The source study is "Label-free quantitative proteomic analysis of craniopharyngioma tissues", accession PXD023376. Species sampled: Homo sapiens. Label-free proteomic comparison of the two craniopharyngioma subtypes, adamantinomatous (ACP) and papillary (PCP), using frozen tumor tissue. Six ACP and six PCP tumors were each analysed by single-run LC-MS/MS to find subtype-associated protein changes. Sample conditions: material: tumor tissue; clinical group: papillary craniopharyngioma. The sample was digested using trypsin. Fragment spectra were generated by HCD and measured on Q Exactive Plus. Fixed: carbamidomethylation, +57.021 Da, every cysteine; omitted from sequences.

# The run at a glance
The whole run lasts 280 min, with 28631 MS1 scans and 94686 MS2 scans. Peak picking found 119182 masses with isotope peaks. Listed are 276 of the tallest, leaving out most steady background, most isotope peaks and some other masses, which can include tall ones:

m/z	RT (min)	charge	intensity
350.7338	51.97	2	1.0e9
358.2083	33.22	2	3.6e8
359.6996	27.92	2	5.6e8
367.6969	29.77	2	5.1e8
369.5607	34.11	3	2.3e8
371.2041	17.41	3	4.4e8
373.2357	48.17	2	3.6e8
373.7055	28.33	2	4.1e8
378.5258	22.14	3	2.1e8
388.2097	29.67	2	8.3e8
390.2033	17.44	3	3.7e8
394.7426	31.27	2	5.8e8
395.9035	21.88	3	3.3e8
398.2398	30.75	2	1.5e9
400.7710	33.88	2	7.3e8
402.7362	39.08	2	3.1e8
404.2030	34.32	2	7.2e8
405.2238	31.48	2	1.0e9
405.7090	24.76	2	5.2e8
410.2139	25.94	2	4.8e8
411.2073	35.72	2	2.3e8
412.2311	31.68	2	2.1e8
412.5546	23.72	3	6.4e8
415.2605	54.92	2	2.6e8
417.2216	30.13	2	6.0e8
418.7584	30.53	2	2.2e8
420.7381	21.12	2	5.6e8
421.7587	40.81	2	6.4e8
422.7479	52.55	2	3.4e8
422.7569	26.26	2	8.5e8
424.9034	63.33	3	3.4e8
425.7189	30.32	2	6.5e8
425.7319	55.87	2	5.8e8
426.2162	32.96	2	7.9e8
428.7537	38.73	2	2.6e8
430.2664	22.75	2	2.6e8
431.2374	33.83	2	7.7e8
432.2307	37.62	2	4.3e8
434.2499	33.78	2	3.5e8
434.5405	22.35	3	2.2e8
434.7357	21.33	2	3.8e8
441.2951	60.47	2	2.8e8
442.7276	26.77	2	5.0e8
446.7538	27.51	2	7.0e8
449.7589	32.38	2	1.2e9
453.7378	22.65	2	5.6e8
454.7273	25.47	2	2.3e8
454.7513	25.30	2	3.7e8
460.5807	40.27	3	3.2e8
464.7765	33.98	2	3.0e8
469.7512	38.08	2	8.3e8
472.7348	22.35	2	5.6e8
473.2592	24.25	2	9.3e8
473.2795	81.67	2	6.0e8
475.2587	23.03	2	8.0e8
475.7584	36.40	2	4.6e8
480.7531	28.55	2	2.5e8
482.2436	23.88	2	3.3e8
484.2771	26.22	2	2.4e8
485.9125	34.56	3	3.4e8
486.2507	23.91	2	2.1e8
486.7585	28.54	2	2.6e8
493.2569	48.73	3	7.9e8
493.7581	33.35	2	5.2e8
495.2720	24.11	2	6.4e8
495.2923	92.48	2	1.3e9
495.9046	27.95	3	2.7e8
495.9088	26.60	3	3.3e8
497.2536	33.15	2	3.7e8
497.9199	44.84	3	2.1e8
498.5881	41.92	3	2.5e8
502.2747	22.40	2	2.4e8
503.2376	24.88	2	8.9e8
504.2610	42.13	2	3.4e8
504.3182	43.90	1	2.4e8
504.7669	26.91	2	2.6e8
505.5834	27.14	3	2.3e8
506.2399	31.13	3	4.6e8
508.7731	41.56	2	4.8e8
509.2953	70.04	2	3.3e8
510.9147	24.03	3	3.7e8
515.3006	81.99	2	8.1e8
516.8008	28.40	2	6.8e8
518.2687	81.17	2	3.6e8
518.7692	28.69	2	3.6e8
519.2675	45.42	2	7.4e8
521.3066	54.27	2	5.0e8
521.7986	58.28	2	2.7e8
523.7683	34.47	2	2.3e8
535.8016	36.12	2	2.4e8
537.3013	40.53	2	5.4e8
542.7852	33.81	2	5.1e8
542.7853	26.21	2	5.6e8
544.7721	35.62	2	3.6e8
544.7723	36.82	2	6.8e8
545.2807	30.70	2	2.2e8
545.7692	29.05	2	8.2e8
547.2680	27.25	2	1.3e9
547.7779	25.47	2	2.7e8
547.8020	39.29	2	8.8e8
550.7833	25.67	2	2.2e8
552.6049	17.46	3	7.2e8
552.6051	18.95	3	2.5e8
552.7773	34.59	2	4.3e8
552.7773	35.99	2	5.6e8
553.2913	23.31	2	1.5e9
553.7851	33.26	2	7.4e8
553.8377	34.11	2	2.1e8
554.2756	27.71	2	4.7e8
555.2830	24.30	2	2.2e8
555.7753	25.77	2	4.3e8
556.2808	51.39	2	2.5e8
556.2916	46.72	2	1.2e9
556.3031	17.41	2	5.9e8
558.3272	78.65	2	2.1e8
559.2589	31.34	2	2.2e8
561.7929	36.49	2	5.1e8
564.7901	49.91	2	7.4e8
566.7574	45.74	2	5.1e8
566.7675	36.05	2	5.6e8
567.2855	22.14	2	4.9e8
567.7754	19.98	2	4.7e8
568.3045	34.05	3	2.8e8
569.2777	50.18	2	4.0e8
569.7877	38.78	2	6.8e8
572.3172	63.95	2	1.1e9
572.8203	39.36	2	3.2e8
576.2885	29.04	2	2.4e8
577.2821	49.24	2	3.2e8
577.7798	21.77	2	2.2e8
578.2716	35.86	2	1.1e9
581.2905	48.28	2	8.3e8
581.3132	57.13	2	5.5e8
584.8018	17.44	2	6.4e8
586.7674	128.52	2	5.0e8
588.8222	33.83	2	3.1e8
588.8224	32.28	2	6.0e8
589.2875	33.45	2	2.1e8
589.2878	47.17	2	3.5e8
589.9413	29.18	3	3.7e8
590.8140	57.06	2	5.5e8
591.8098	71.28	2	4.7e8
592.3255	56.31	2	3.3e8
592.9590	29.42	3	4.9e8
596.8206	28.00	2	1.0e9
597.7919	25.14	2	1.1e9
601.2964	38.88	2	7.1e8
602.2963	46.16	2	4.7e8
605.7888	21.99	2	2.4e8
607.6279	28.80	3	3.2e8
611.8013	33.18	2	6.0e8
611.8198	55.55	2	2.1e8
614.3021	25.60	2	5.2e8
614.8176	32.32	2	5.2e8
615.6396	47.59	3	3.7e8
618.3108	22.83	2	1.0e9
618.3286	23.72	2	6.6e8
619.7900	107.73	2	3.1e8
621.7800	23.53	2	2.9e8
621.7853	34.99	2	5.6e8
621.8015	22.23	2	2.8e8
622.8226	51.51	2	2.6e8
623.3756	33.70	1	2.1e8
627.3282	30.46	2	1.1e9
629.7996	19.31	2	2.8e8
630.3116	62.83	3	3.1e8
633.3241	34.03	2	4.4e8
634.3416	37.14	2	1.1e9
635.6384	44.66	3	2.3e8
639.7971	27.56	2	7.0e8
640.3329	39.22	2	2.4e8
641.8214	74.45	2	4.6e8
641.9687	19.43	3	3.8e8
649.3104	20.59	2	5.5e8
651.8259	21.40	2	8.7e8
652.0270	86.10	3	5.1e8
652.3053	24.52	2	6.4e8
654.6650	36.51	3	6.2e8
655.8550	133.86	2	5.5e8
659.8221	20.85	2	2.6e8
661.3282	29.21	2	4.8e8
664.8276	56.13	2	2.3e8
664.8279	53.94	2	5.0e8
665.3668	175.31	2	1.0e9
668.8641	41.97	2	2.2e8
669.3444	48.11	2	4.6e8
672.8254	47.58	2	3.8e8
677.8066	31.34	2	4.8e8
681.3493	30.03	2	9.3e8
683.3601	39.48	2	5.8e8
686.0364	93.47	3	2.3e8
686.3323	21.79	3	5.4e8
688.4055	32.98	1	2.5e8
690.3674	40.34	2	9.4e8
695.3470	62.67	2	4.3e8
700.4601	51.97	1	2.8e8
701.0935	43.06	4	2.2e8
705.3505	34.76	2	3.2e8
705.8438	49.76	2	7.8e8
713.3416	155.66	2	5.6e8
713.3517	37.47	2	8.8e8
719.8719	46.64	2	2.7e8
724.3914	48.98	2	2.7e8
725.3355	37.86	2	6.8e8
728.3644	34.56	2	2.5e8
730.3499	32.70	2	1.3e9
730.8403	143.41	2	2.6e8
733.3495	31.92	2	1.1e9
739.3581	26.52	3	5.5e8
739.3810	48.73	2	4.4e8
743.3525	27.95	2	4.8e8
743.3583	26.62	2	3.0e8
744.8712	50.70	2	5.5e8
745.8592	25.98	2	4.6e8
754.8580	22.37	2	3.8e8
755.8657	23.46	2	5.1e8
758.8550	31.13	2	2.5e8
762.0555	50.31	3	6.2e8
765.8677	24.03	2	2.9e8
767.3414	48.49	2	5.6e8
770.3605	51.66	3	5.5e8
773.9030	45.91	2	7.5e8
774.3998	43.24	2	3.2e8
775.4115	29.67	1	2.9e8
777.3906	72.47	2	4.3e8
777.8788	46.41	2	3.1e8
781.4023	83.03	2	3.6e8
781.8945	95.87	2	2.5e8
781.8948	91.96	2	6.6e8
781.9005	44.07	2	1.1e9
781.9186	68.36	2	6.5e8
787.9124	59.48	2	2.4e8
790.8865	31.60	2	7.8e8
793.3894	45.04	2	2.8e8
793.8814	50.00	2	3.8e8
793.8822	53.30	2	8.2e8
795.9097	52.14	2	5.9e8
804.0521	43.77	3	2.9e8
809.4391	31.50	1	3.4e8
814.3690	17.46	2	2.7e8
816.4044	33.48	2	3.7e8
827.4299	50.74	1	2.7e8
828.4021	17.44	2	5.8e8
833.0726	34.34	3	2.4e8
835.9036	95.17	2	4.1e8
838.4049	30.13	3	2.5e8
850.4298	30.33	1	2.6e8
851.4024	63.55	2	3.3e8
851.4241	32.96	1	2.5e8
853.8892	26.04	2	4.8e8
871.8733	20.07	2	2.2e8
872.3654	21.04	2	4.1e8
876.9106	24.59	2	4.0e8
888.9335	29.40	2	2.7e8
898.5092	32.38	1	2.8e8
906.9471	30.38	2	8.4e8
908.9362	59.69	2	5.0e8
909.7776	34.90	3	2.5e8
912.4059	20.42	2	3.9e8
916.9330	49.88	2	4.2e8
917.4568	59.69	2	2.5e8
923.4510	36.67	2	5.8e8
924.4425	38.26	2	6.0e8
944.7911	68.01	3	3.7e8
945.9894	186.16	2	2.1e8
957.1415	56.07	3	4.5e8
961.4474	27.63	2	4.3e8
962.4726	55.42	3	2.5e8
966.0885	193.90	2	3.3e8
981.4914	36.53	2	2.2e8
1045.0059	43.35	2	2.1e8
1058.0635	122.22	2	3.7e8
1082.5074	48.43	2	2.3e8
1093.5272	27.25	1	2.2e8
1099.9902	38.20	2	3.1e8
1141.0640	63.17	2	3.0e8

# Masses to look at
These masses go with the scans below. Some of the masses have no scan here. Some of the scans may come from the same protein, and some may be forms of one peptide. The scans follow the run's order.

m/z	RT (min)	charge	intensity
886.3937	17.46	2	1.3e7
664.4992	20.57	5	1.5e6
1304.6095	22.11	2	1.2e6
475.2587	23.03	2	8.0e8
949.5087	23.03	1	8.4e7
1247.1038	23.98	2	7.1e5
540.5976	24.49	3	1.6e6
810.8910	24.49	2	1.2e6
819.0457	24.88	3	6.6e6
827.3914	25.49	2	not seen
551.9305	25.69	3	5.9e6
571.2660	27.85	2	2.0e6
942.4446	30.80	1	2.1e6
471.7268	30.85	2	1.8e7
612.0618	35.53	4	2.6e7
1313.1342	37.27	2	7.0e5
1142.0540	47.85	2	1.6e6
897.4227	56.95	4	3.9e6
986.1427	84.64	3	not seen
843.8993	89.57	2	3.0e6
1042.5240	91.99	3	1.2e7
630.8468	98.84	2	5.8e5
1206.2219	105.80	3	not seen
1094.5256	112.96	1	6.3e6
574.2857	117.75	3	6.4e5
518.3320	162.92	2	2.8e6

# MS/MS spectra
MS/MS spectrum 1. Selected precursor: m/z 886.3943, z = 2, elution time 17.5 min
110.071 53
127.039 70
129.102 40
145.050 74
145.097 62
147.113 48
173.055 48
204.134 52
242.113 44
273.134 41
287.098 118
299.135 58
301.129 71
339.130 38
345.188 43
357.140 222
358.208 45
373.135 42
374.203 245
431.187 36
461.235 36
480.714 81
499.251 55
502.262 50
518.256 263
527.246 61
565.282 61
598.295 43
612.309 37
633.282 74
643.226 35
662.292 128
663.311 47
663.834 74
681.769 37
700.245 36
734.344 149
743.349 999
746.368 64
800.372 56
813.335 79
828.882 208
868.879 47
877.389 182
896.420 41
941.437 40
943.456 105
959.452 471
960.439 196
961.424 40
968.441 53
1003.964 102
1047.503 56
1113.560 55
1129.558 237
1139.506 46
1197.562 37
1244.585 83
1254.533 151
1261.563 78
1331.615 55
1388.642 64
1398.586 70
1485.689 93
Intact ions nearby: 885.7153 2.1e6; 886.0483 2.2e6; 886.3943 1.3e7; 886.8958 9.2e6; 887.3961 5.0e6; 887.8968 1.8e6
Best hit: DGNPGSDGLP[Oxidation]GRDGSP[Oxidation]GGK
Estimated confidence: leaning
Could also be: none in contention
Assignments: 743.349 = y16^2, 959.452 = y10, 518.256 = y6, 374.203 = y4, 1129.558 = y12, 357.140 = int. PGSD, 828.882 = y18^2, 877.389 = parent-H2O^2, 1254.533 = b13, 734.344 = y16-H2O^2, 287.098 = b3, 1485.689 = y16, 1244.585 = y13, 813.335 = b9, 633.282 = y7, 1398.586 = b15, 1388.642 = y15, 527.246 = int. PGSDGL, 565.282 = y12^2, 800.372 = y17^2, 1331.615 = y14, 204.134 = y2, 147.113 = y1, 173.055 = b2, 1139.506 = b12, 242.113 = int. PGS, 373.135 = int. DGSP[Oxidation], 941.437 = y10-H2O, 129.102 = y1-H2O, 700.245 = b8, 461.235 = y5, 643.226 = b7

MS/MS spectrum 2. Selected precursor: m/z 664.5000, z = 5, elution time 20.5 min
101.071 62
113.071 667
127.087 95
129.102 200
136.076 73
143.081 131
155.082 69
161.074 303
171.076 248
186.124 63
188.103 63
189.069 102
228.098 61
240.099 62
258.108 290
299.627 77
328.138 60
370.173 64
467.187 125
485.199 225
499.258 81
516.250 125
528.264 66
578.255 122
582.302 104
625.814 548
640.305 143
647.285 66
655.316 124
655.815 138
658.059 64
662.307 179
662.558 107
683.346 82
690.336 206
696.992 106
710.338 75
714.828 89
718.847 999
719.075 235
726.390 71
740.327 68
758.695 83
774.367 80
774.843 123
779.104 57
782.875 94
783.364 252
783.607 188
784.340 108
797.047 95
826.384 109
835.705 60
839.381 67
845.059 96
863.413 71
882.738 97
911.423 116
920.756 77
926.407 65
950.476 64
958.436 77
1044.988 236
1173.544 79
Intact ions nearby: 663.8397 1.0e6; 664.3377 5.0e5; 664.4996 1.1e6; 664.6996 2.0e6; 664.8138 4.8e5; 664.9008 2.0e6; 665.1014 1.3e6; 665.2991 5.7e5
Best hit: GMP[Oxidation]GSP[Oxidation]GGP[Oxidation]GSDGKP[Oxidation]GPP[Oxidation]GSQGESGRP[Oxidation]GPP[Oxidation]GPSGPR
Estimated confidence: tentative
Could also be: none in contention
Assignments: 718.847 = y15^2, 625.814 = y13^2, 161.074 = a2, 258.108 = int. P[Oxidation]GS, 171.076 = int. P[Oxidation]G, 1044.988 = y22^2, 485.199 = int. P[Oxidation]GSP[Oxidation]GG, 690.336 = y14^2, 640.305 = y20^3, 143.081 = int. P[Oxidation]G-CO, 911.423 = y19^2, 826.384 = y17^2, 696.992 = y22^3, 582.302 = y12^2, 189.069 = b2, 882.738 = y28^3, 845.059 = y27^3, 127.087 = int. GP-CO, 797.047 = y25^3, 782.875 = y16^2, 758.695 = y24^3, 683.346 = y7, 774.367 = y16-NH3^2, 920.756 = y30^3, 958.436 = y31^3, 710.338 = y15-NH3^2, 155.082 = int. GP, 950.476 = y10, 186.124 = int. GK, 101.071 = imm(Q), 240.099 = int. P[Oxidation]GS-H2O, 228.098 = int. P[Oxidation]GG

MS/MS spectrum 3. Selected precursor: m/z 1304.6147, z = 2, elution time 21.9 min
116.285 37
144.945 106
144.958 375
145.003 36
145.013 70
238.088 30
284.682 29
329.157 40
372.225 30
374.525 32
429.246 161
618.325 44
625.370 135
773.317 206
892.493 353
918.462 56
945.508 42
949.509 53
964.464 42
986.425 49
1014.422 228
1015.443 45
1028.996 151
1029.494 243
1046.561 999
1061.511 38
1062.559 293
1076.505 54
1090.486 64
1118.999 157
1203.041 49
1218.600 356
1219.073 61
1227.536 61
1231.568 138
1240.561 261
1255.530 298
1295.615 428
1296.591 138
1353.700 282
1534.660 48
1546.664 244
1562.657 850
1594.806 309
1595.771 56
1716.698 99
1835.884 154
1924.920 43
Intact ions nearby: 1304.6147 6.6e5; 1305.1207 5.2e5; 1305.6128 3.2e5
Best hit: GDRGENGSP[Oxidation]GAP[Oxidation]GAP[Oxidation]GHPGPP[Oxidation]GPVGPAGK
Estimated confidence: doubtful
Could also be: none in contention
Assignments: 1046.561 = y12, 1562.657 = b17, 1295.615 = parent-H2O^2, 1218.600 = y27^2, 892.493 = y10, 1594.806 = y18, 1255.530 = b14, 1353.700 = y15, 1014.422 = b11, 773.317 = b8, 429.246 = y5, 1118.999 = b25^2, 1835.884 = y21, 1231.568 = b28^2, 625.370 = y7, 1090.486 = b24^2, 1227.536 = a14, 918.462 = y21^2, 949.509 = y11, 1203.041 = b27^2, 986.425 = a11, 1534.660 = a17, 329.157 = b3, 372.225 = y4

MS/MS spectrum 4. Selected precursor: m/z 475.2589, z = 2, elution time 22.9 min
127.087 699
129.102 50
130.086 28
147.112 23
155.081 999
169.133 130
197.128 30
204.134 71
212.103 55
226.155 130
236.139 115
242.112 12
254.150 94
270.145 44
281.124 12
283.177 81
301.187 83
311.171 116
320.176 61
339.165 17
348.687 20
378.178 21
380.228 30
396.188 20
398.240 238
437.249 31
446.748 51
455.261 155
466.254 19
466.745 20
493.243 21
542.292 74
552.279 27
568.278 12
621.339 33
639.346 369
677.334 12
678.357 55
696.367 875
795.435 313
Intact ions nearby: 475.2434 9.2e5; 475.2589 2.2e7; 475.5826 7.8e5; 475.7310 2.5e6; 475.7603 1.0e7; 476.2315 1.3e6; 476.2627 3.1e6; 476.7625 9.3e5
Best hit: GPVGPSGPPGK
Estimated confidence: confident
Could also be: none in contention
Assignments: 155.081 = b2, 696.367 = y8, 127.087 = a2, 639.346 = y7, 795.435 = y9, 398.240 = y4, 455.261 = y5, 169.133 = int. PV-CO, 226.155 = a3, 311.171 = b4, 236.139 = b3-H2O, 254.150 = b3, 301.187 = y3, 283.177 = y3-H2O, 542.292 = y6, 204.134 = y2, 320.176 = y7^2, 678.357 = y8-H2O, 446.748 = y10^2, 129.102 = y1-H2O, 621.339 = y7-H2O, 197.128 = int. PV, 380.228 = y4-H2O, 130.086 = y1-NH3, 552.279 = b7, 147.112 = y1, 493.243 = int. PSGPPG, 348.687 = y8^2, 466.745 = parent-NH3^2, 466.254 = parent-H2O^2, 339.165 = int. PSGP, 242.112 = int. GPS

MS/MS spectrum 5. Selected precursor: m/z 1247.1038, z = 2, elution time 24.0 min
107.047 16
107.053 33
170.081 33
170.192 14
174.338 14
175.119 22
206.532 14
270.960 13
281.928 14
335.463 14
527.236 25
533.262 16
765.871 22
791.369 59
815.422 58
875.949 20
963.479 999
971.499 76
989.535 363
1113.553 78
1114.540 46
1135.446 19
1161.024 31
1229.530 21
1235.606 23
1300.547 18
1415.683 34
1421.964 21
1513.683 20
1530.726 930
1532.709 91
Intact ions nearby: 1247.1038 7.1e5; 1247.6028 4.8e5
Best hit: unknown

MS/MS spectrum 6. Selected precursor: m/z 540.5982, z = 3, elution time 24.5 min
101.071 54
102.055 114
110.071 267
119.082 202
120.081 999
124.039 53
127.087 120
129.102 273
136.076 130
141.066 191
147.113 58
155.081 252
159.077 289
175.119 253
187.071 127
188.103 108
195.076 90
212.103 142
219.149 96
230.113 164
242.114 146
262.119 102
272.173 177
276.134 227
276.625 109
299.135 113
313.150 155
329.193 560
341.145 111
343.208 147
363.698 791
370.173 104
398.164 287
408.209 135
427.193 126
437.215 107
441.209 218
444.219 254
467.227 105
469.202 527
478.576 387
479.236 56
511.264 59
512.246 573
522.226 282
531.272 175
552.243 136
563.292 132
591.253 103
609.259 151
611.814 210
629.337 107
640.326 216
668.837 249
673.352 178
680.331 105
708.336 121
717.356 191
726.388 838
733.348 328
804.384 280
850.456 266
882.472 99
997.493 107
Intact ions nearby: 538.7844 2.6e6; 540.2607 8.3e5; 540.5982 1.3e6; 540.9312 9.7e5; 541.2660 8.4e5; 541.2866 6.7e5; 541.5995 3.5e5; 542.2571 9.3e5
Best hit: GEPGGPGADGVPGKDGPR
Estimated confidence: confident
Could also be: none in contention
Assignments: 726.388 = y7, 363.698 = y7^2, 329.193 = y3, 478.576 = y16^3, 159.077 = a2, 398.164 = b5, 444.219 = y4, 175.119 = y1, 668.837 = y15^2, 640.326 = y14^2, 611.814 = y13^2, 717.356 = y16^2, 272.173 = y2, 313.150 = a4, 212.103 = int. PGG, 552.243 = b7, 563.292 = y12^2, 187.071 = b2, 427.193 = y4-NH3, 102.055 = imm(E), 341.145 = b4, 629.337 = y6, 997.493 = y10, 437.215 = int. PGGPGA, 370.173 = a5, 882.472 = y9

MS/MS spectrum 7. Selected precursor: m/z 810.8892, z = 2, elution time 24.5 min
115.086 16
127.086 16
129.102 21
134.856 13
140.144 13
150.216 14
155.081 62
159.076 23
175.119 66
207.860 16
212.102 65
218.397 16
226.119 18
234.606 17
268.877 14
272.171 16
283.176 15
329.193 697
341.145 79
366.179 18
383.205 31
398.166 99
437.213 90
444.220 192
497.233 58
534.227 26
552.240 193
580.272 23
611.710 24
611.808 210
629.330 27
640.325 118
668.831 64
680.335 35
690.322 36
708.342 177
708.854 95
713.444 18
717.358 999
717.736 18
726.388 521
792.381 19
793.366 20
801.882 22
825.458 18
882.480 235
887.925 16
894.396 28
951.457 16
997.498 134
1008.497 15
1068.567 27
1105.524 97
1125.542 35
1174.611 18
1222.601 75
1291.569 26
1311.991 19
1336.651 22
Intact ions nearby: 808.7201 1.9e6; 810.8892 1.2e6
Best hit: GEPGGPGADGVPGKDGPR picked at isotope +1
Estimated confidence: confident
Could also be: none in contention
Assignments: 717.358 = y16^2, 329.193 = y3, 726.388 = y7, 882.480 = y9, 611.808 = y13^2, 552.240 = b7, 444.220 = y4, 708.342 = y16-H2O^2, 997.498 = y10, 640.325 = y14^2, 398.166 = b5, 708.854 = y16-NH3^2, 437.213 = int. PGGPGA, 341.145 = b4, 1222.601 = y13, 175.119 = y1, 212.102 = int. PGG, 668.831 = y15^2, 155.081 = int. PG, 497.233 = int. PGADGV, 1125.542 = y12, 894.396 = b11, 629.330 = y6, 1291.569 = b15, 534.227 = b7-H2O, 159.076 = a2, 580.272 = b14-NH3^2, 801.882 = parent-NH3^2, 1336.651 = y15, 226.119 = int. PGA, 366.179 = int. PGGPG, 825.458 = y8, 272.171 = y2, 127.086 = int. PG-CO, 283.176 = int. PGK

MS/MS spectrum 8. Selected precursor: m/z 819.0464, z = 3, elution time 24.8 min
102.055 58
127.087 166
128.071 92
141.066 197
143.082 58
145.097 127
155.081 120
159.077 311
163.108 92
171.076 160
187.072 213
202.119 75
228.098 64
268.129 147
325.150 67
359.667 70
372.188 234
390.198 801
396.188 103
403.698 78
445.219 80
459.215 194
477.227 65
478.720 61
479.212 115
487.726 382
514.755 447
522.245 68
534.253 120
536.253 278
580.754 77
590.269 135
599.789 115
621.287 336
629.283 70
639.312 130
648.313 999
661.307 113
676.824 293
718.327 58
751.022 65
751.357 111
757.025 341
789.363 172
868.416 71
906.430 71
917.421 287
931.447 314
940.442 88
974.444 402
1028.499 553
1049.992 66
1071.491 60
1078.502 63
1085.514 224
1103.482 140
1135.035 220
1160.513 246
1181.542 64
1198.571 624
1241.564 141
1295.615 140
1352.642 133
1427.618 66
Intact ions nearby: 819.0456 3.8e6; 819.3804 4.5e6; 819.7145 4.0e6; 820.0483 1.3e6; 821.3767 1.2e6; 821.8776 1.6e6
Best hit: GEP[Oxidation]GPQGHAGAQGPP[Oxidation]GP[Oxidation]P[Oxidation]GINGSP[Oxidation]GGK
Estimated confidence: tentative
Could also be: none in contention
Assignments: 648.313 = y14^2, 1198.571 = y13, 1028.499 = y11, 514.755 = y11^2, 757.025 = y25^3, 159.077 = a2, 676.824 = y15^2, 1160.513 = b13, 372.188 = int. INGS, 1085.514 = y12, 1135.035 = y25^2, 187.072 = b2, 127.087 = int. GP-CO, 171.076 = int. P[Oxidation]G, 268.129 = int. P[Oxidation]GP, 1103.482 = b12, 1295.615 = y14, 590.269 = int. P[Oxidation]GPQGH, 1352.642 = y15, 639.312 = y14-H2O^2, 534.253 = y12-H2O^2, 155.081 = int. GP, 479.212 = b11-H2O^2, 599.789 = y13^2, 396.188 = int. P[Oxidation]GPQ, 580.754 = b13^2, 629.283 = b14^2, 325.150 = int. GPP[Oxidation]G, 1427.618 = b16, 1049.992 = y23^2, 228.098 = int. P[Oxidation]GG, 1181.542 = y13-NH3, 1078.502 = y24^2, 102.055 = imm(E), 143.082 = int. P[Oxidation]G-CO

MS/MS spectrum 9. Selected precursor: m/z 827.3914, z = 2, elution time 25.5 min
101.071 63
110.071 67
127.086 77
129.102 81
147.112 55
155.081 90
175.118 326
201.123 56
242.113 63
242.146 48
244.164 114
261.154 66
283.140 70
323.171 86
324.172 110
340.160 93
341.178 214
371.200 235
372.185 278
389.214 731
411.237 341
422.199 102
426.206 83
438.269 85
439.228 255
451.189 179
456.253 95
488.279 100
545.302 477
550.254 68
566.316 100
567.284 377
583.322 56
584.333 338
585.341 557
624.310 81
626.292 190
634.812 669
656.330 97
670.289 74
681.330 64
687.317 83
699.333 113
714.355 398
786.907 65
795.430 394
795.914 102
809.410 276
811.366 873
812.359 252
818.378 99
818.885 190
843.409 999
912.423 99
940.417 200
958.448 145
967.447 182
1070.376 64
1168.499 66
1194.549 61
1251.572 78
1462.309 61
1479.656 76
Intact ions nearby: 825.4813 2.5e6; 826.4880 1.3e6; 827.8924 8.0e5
Best hit: GAAGEPGRDGVPGGPGM[Oxidation]R
Estimated confidence: leaning
Could also be: GAAGEPGRDGVP[Oxidation]GGPGMR (doubtful)
Too few site-determining ions to place the modification firmly.
Assignments for the first candidate: 843.409 = y9, 811.366 = b9, 634.812 = y13^2, 175.118 = y1, 940.417 = y10-H2O, 626.292 = y13-NH3^2, 818.885 = parent-NH3^2, 967.447 = b11, 958.448 = y10, 699.333 = y14^2, 818.378 = parent-H2O^2, 687.317 = y7, 426.206 = int. PGRD, 1251.572 = y13-NH3, 1479.656 = b17, 670.289 = y7-NH3, 101.071 = a2

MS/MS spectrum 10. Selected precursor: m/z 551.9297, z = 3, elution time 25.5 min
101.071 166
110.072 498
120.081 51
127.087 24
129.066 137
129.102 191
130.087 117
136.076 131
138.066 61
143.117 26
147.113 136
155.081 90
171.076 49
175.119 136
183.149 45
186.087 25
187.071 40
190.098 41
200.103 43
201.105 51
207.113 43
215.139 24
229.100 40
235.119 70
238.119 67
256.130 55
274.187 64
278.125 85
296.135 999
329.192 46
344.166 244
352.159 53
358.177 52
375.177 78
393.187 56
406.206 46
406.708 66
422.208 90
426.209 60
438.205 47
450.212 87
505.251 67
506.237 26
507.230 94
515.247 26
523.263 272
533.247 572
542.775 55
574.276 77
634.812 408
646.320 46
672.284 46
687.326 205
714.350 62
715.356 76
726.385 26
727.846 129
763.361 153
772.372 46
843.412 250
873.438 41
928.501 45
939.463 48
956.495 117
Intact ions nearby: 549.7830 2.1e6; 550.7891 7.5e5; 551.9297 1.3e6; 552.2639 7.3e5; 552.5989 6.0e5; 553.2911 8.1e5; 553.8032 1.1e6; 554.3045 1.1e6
Best hit: GAAGEPGRDGVPGGPGM[Oxidation]R
Estimated confidence: leaning
Could also be: GAAGEPGRDGVP[Oxidation]GGPGMR (doubtful)
Too few site-determining ions to place the modification firmly.
Assignments for the first candidate: 533.247 = y5, 634.812 = y13^2, 843.412 = y9, 344.166 = y7^2, 687.326 = y7, 101.071 = a2, 763.361 = y16^2, 129.066 = b2, 175.119 = y1, 727.846 = y15^2, 422.208 = y9^2, 426.209 = int. PGRD, 200.103 = b3

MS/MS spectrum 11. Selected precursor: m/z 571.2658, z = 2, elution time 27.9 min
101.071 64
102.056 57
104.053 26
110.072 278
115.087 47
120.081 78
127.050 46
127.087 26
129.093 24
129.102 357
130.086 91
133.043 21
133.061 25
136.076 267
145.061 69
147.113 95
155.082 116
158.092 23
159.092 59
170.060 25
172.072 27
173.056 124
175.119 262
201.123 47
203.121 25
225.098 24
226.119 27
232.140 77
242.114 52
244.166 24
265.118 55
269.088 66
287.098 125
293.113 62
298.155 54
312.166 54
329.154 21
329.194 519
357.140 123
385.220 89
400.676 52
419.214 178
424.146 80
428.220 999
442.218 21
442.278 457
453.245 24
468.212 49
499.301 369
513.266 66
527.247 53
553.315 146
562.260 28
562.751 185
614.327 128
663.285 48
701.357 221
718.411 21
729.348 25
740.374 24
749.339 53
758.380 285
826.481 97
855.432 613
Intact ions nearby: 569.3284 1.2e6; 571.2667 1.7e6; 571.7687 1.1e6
Best hit: DGNPGSDGLPGR
Estimated confidence: confident
Could also be: none in contention
Assignments: 428.220 = y9^2, 855.432 = y9, 329.194 = y3, 442.278 = y4, 499.301 = y5, 758.380 = y8, 175.119 = y1, 701.357 = y7, 562.751 = parent-NH3^2, 419.214 = y9-H2O^2, 614.327 = y6, 287.098 = b3, 173.056 = b2, 357.140 = int. PGSD, 155.082 = int. PG, 424.146 = b5-NH3, 232.140 = y2, 145.061 = a2, 269.088 = b3-H2O, 312.166 = y3-NH3, 527.247 = int. PGSDGL, 242.114 = int. PGS, 562.260 = parent-H2O^2, 172.072 = int. GN, 127.087 = int. PG-CO, 740.374 = y8-H2O, 158.092 = y1-NH3

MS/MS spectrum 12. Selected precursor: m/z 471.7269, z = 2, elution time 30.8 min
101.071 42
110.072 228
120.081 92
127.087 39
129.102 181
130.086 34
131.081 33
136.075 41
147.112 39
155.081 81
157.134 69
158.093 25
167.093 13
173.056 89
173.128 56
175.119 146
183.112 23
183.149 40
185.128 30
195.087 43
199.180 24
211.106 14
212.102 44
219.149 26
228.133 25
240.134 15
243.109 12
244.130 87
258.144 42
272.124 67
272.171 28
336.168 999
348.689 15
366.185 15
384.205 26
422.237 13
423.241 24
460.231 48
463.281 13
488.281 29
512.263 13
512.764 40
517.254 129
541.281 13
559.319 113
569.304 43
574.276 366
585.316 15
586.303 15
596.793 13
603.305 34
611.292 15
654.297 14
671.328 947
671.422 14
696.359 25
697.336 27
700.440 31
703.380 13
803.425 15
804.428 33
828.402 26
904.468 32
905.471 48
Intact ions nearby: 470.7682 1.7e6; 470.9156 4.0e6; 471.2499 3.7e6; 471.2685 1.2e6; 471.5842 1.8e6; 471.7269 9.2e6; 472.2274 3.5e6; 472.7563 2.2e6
Best hit: DGVPGGPGMR
Estimated confidence: confident
Could also be: none in contention
Assignments: 336.168 = y7^2, 671.328 = y7, 574.276 = y6, 175.119 = y1, 517.254 = y5, 173.056 = b2, 244.130 = a3, 155.081 = int. PG, 272.124 = b3, 460.231 = y4, 212.102 = int. PGG, 127.087 = int. PG-CO, 158.093 = y1-NH3, 654.297 = y7-NH3
Apparently also in the isolation window: LAQGHTTVDELAR (3+, m/z 470.92): 185.128 = b2, 488.281 = y4, 603.305 = y5, 803.425 = y7, 904.468 = y8

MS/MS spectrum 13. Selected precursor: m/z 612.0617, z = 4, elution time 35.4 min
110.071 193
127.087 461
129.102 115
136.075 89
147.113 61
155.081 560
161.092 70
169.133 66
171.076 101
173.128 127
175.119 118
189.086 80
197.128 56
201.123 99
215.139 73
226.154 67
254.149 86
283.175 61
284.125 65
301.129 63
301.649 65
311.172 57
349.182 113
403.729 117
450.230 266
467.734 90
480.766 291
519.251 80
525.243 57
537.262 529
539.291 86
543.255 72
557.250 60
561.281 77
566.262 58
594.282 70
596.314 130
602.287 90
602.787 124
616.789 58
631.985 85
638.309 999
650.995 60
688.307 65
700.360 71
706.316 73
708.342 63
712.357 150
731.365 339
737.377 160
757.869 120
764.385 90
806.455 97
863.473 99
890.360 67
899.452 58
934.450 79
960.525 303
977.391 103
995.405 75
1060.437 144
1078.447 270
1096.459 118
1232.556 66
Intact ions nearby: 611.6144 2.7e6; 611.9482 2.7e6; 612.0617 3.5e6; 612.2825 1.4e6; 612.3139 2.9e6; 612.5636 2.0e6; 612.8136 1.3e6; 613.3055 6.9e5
Compared with scan 4, this peptide measures about 1495.71 Da heavier. The peaks in common include scan 4's b2, b3 and b4.
Best hit: GPVGPSGPPGKDGTSGHPGPIGPP[Oxidation]GPR
Estimated confidence: leaning
Could also be: none in contention
Assignments: 155.081 = b2, 127.087 = a2, 731.365 = y24^3, 960.525 = y10, 480.766 = y10^2, 110.071 = imm(H), 712.357 = y23^3, 596.314 = y6, 757.869 = y16^2, 175.119 = y1, 403.729 = y8^2, 171.076 = int. P[Oxidation]G, 863.473 = y9, 806.455 = y8, 764.385 = y25^3, 254.149 = b3, 539.291 = y5, 631.985 = y20^3, 189.086 = int. TS, 700.360 = y15^2, 161.092 = int. TS-CO, 594.282 = b14-NH3^2, 226.154 = a3, 169.133 = int. PV-CO, 283.175 = a4, 650.995 = y21^3, 311.172 = b4, 197.128 = int. PV

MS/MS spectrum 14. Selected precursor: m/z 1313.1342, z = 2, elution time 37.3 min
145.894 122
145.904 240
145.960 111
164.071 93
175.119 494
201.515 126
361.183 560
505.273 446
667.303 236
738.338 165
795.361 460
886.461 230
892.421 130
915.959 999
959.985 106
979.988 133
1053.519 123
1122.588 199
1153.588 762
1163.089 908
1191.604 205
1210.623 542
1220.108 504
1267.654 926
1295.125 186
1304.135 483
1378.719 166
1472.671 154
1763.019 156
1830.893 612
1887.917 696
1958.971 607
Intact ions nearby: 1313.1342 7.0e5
Best hit: GEGGPP[Oxidation]GVAGPPGGSGPAGPP[Oxidation]GP[Oxidation]QGVKGER
Estimated confidence: doubtful
Could also be: GEGGPP[Oxidation]GVAGPPGGSGPAGP[Oxidation]P[Oxidation]GPQGVKGER (doubtful)
Too few site-determining ions to place the modification firmly.
Assignments for the first candidate: 915.959 = y20^2, 1163.089 = y26^2, 1153.588 = y11, 1887.917 = y21, 1830.893 = y20, 1958.971 = y22, 361.183 = y3, 1210.623 = y12, 1220.108 = y28^2, 175.119 = y1, 1304.135 = parent-H2O^2, 795.361 = b10, 667.303 = b8, 886.461 = y8, 1191.604 = y27^2, 1378.719 = y14, 738.338 = b9, 1472.671 = b19, 979.988 = y22^2, 892.421 = b11

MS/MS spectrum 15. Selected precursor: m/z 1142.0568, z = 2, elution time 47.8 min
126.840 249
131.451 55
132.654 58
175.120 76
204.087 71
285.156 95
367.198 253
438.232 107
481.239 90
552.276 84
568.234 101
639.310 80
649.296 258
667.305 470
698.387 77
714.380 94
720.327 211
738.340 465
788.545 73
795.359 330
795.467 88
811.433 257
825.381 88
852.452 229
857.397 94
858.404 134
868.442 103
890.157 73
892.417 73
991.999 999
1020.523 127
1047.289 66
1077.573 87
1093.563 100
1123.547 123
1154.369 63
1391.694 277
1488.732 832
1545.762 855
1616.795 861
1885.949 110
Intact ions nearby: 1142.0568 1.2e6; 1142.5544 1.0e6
Best hit: GEGGPP[Oxidation]GVAGPPGGSGPAGPP[Oxidation]GP[Oxidation]QGVK
Estimated confidence: doubtful
Could also be: GEGGPP[Oxidation]GVAGPPGGSGPAGP[Oxidation]P[Oxidation]GPQGVK (doubtful); GEGGPP[Oxidation]GVAGPP[Oxidation]GGSGPAGPP[Oxidation]GPQGVK (doubtful)
Too few site-determining ions to place the modification firmly.
Assignments for the first candidate: 991.999 = y23^2, 1616.795 = y19, 1545.762 = y18, 1488.732 = y17, 667.305 = b8, 738.340 = b9, 795.359 = b10, 1391.694 = y16, 649.296 = b8-H2O, 811.433 = y8, 367.198 = int. PP[Oxidation]GV, 720.327 = b9-H2O, 1020.523 = y24^2, 1885.949 = y22, 438.232 = int. PP[Oxidation]GVA, 868.442 = y9, 568.234 = b7, 1093.563 = y12, 285.156 = int. QGV, 714.380 = y7, 639.310 = y15-NH3^2, 892.417 = b11

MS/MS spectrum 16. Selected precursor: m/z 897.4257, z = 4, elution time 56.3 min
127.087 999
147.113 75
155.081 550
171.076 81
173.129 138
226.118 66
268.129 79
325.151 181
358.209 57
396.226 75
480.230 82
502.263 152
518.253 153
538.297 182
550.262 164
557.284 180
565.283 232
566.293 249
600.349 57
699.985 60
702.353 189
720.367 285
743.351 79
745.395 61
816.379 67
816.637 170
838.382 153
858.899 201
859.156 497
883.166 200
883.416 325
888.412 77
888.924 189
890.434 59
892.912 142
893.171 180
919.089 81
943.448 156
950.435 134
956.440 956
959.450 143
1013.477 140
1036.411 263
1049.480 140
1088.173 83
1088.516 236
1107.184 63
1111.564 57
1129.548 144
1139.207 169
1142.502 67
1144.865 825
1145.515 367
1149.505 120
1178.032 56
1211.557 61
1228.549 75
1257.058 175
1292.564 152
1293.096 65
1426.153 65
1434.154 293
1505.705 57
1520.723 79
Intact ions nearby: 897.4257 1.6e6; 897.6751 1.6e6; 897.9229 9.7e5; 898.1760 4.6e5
Best hit: GPP[Oxidation]GPQGLP[Oxidation]GLAGTAGEP[Oxidation]GRDGNPGSDGLP[Oxidation]GRDGSP[Oxidation]GGK
Estimated confidence: doubtful
Could also be: none in contention
Assignments: 127.087 = a2, 956.440 = y31^3, 1144.865 = y37^3, 155.081 = b2, 859.156 = y37^4 iso1, 883.416 = y38^4 iso1, 1434.154 = y31^2, 720.367 = b8, 566.293 = int. P[Oxidation]GPQGL, 1088.516 = y35^3 iso1, 565.283 = y12^2, 858.899 = y37^4, 883.166 = y38^4, 702.353 = b8-H2O, 325.151 = b4, 893.171 = parent-NH3^4, 1257.058 = y27^2, 550.262 = b6, 838.382 = y27^3, 518.253 = y6, 1292.564 = y28^2, 1129.548 = y12, 959.450 = y10, 892.912 = parent-H2O^4, 1049.480 = y22^2, 1088.173 = y35^3, 480.230 = y10^2, 171.076 = int. P[Oxidation]G, 743.351 = y16^2, 268.129 = b3, 1228.549 = y26^2, 147.113 = y1, 816.379 = b9-NH3, 1142.502 = y24^2, 226.118 = int. PQ, 1107.184 = y36^3, 699.985 = y22^3, 890.434 = b10, 1111.564 = y12-H2O, 1178.032 = y25^2

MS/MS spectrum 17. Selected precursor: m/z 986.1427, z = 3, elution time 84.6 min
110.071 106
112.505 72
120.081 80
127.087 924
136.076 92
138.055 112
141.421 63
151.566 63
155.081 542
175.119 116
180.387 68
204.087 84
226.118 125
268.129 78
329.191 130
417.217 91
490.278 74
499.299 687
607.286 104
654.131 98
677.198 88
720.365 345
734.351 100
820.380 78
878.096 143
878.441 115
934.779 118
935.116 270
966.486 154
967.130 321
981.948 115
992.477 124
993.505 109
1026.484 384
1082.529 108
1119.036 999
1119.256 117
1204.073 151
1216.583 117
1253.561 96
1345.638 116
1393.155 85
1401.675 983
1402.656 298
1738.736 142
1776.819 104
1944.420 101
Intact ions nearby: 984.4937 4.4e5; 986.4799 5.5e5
Best hit: GPP[Oxidation]GPQGLP[Oxidation]GLAGTAGEP[Oxidation]GRDGNPGSDGLPGR
Estimated confidence: doubtful
Could also be: GPP[Oxidation]GPQGLP[Oxidation]GLAGTAGEPGRDGNP[Oxidation]GSDGLPGR (doubtful)
Too few site-determining ions to place the modification firmly.
Assignments for the first candidate: 1119.036 = y24^2, 1401.675 = y30^2, 127.087 = a2, 499.299 = y5, 155.081 = b2, 1026.484 = y11, 720.365 = b8, 967.130 = y31^3, 935.116 = y30^3 iso1, 1204.073 = y26^2, 329.191 = y3, 226.118 = int. PQ, 934.779 = y30^3, 175.119 = y1, 607.286 = b7, 734.351 = y15^2, 1393.155 = y30-NH3^2, 268.129 = b3

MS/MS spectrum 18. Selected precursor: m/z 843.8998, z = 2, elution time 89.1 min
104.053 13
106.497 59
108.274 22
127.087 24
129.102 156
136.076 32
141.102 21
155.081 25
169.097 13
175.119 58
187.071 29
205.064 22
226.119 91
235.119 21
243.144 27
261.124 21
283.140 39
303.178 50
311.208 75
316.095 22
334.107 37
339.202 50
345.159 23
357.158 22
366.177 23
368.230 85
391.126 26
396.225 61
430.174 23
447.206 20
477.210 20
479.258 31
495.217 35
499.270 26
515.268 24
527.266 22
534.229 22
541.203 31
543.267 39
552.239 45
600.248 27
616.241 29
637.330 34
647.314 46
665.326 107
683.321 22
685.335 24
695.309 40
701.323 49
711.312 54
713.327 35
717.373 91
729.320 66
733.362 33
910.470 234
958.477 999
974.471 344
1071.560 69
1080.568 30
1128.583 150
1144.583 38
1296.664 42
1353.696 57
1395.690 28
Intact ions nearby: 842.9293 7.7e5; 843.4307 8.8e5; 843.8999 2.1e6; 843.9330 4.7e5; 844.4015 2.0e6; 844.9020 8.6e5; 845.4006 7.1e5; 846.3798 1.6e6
Best hit: GEM[Oxidation]GPAGIP[Oxidation]GAP[Oxidation]GLMGAR
Estimated confidence: doubtful
Could also be: none in contention
Assignments: 958.477 = y10, 1128.583 = y12, 665.326 = b8-CH4SO, 226.119 = int. GPA, 717.373 = y7, 1071.560 = y11, 729.320 = b8, 175.119 = y1, 1353.696 = y15, 711.312 = b8-H2O, 303.178 = y3, 339.202 = int. PAGI, 552.239 = b7-CH4SO, 1296.664 = y14, 283.140 = int. GPAG, 334.107 = b3, 495.217 = b6-CH4SO, 541.203 = b6-H2O, 187.071 = b2, 616.241 = b7, 391.126 = b4, 155.081 = int. GP, 127.087 = int. GP-CO, 205.064 = int. M[Oxidation]G, 316.095 = b3-H2O, 141.102 = int. PA-CO, 169.097 = int. PA, 104.053 = imm(M)

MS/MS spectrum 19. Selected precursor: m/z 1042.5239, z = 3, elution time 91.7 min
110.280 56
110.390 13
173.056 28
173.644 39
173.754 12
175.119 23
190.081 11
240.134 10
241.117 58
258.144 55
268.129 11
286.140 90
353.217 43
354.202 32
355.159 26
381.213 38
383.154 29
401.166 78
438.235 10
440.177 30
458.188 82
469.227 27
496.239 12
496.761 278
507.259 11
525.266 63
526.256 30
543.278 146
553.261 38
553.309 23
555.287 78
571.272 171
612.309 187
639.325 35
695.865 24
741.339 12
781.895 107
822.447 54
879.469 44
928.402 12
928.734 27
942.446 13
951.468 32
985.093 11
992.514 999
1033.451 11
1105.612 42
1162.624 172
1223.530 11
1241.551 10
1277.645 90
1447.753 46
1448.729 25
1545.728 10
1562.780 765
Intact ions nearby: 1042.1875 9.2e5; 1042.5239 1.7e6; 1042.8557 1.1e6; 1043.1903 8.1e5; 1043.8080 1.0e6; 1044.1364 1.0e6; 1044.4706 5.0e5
Best hit: CQLGDRLNIEVDAAPPVDLTRVLEEM[Oxidation]R
Estimated confidence: tentative
Could also be: none in contention
Assignments: 1162.624 = y9, 1277.645 = y10, 525.266 = y8^2, 639.325 = y10^2, 175.119 = y1

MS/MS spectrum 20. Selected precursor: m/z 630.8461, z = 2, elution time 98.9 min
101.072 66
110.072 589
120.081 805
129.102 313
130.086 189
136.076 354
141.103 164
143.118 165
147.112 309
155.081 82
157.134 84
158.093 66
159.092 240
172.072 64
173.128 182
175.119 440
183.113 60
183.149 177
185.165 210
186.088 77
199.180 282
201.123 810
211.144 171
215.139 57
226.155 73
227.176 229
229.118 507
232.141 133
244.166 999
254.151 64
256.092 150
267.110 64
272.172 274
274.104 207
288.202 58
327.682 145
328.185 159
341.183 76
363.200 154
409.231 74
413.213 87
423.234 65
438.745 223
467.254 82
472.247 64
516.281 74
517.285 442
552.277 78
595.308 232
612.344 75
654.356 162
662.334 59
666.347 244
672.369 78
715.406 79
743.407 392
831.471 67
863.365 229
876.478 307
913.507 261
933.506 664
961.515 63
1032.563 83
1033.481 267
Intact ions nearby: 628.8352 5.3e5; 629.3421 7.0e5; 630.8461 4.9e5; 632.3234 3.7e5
Best hit: DLVGPLAWHPR
Estimated confidence: confident
Could also be: none in contention
Assignments: 201.123 = a2, 933.506 = y8, 110.072 = imm(H), 229.118 = b2, 175.119 = y1, 876.478 = y7, 272.172 = y2, 666.347 = y5, 159.092 = imm(W), 595.308 = y4, 438.745 = y7^2, 328.185 = b3, 1032.563 = y9, 467.254 = y8^2, 409.231 = y3, 158.093 = y1-NH3, 254.151 = int. VGP

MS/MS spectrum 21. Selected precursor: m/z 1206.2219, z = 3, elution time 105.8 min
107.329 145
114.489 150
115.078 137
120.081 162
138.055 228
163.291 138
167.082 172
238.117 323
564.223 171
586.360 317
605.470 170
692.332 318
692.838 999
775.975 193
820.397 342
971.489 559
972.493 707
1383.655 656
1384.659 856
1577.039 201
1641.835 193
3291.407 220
Best hit: QEN[Deamidated]ESGYERRPLEMEQQQAYRPEMKTEMK
Estimated confidence: doubtful
Could also be: QENESGYERRPLEMEQQQAYRPEMKTEMK picked at isotope +1 (doubtful); QENESGYERRPLEMEQ[Deamidated]QQAYRPEMKTEMK (doubtful)
Either deamidation, or the instrument picked a heavier isotope.
Assignments for the first candidate: 1384.659 = y11 iso1, 1383.655 = y11, 820.397 = y13^2, 692.332 = y11^2

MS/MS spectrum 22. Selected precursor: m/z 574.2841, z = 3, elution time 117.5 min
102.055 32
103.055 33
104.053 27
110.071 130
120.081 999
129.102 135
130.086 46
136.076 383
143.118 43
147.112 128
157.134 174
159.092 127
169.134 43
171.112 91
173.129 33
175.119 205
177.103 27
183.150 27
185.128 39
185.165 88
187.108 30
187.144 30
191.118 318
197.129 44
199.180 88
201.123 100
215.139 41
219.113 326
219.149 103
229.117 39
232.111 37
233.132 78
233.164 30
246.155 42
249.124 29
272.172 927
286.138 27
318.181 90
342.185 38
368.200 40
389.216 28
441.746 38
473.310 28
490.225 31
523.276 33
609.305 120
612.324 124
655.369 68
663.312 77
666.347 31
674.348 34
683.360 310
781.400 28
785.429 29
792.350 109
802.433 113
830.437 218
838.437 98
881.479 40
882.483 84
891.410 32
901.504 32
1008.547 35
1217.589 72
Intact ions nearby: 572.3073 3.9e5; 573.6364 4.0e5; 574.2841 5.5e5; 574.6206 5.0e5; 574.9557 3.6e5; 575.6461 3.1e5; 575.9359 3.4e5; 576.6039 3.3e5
Best hit: RGGPPFAFVEFEDPR
Estimated confidence: confident
Could also be: none in contention
Assignments: 120.081 = imm(F), 272.172 = y2, 219.113 = int. FA, 191.118 = int. FA-CO, 683.360 = b7, 830.437 = b8, 175.119 = y1, 612.324 = b6, 802.433 = a8, 792.350 = y6, 201.123 = int. VE-CO, 318.181 = int. AFV, 233.132 = b5^2, 663.312 = y5, 655.369 = a7, 368.200 = b4, 229.117 = int. VE, 342.185 = b7^2, 891.410 = y7, 102.055 = imm(E)

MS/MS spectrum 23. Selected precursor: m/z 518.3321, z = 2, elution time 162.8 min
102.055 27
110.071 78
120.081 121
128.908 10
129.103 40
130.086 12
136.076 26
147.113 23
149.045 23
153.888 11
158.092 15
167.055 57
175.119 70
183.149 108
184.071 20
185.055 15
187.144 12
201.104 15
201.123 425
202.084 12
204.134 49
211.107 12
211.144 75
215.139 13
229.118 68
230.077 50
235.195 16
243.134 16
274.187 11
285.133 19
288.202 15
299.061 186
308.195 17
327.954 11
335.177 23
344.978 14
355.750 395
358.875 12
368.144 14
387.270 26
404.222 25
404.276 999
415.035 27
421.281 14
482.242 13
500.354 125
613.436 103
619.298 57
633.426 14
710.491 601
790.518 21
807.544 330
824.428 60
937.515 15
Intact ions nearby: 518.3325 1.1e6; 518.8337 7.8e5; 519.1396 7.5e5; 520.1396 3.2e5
Best hit: DLPPILLVR
Estimated confidence: confident
Could also be: none in contention
Assignments: 404.276 = y7^2, 710.491 = y6, 201.123 = a2, 355.750 = y6^2, 807.544 = y7, 500.354 = y4, 183.149 = int. LP-CO, 613.436 = y5, 211.144 = int. LP, 175.119 = y1, 229.118 = b2, 387.270 = y3, 790.518 = y7-NH3, 308.195 = int. LPP, 158.092 = y1-NH3, 421.281 = int. LPPI, 211.107 = b2-H2O, 274.187 = y2

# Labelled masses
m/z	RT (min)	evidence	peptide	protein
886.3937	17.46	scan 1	DGNPGSDGLP[Oxidation]GRDGSP[Oxidation]GGK (uncertain)	COL3A1, if the peptide is right
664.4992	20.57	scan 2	GMP[Oxidation]GSP[Oxidation]GGP[Oxidation]GSDGKP[Oxidation]GPP[Oxidation]GSQGESGRP[Oxidation]GPP[Oxidation]GPSGPR (only a guess)	COL3A1, if the peptide is right
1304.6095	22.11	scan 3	GDRGENGSP[Oxidation]GAP[Oxidation]GAP[Oxidation]GHPGPP[Oxidation]GPVGPAGK (only a guess)	COL3A1, if the peptide is right
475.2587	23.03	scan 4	GPVGPSGPPGK	COL3A1
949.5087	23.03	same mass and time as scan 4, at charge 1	GPVGPSGPPGK	COL3A1
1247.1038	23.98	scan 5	unknown	-
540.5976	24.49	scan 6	GEPGGPGADGVPGKDGPR	COL3A1
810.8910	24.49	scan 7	GEPGGPGADGVPGKDGPR picked at isotope +1	COL3A1
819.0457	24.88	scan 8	GEP[Oxidation]GPQGHAGAQGPP[Oxidation]GP[Oxidation]P[Oxidation]GINGSP[Oxidation]GGK (only a guess)	COL3A1, if the peptide is right
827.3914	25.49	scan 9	GAAGEPGRDGVPGGPGM[Oxidation]R (site uncertain)	COL3A1
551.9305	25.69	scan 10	GAAGEPGRDGVPGGPGM[Oxidation]R (site uncertain)	COL3A1
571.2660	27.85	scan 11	DGNPGSDGLPGR	COL3A1
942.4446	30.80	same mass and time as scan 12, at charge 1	DGVPGGPGMR	COL3A1
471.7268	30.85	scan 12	DGVPGGPGMR	COL3A1
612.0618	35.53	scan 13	GPVGPSGPPGKDGTSGHPGPIGPP[Oxidation]GPR (uncertain)	COL3A1, if the peptide is right
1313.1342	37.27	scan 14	GEGGPP[Oxidation]GVAGPPGGSGPAGPP[Oxidation]GP[Oxidation]QGVKGER (only a guess)	COL3A1, if the peptide is right
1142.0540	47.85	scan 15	GEGGPP[Oxidation]GVAGPPGGSGPAGPP[Oxidation]GP[Oxidation]QGVK (only a guess)	COL3A1, if the peptide is right
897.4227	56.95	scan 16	GPP[Oxidation]GPQGLP[Oxidation]GLAGTAGEP[Oxidation]GRDGNPGSDGLP[Oxidation]GRDGSP[Oxidation]GGK (only a guess)	COL3A1, if the peptide is right
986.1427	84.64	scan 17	GPP[Oxidation]GPQGLP[Oxidation]GLAGTAGEP[Oxidation]GRDGNPGSDGLPGR (only a guess)	COL3A1, if the peptide is right
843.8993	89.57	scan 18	GEM[Oxidation]GPAGIP[Oxidation]GAP[Oxidation]GLMGAR (only a guess)	COL3A1, if the peptide is right
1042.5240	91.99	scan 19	CQLGDRLNIEVDAAPPVDLTRVLEEM[Oxidation]R (only a guess)	-
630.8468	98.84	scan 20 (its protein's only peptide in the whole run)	DLVGPLAWHPR	SIRT3 (rests on one peptide)
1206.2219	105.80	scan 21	QEN[Deamidated]ESGYERRPLEMEQQQAYRPEMKTEMK (only a guess)	HNRNPUL1, if the peptide is right
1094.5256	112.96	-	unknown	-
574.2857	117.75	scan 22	RGGPPFAFVEFEDPR	SRSF1
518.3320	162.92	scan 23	DLPPILLVR	SLC12A2

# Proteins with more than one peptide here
- Scans 4, 6, 7, 9, 10, 11 and 12: 5 peptides of Collagen alpha-1(III) chain (COL3A1, P02461). These scans cover residues 519-536, 744-761, 1013-1024 and 1140-1150 of its 1466 residues. Scans 1, 2, 3, 8, 13, 14, 15, 16, 17 and 18 may belong here too.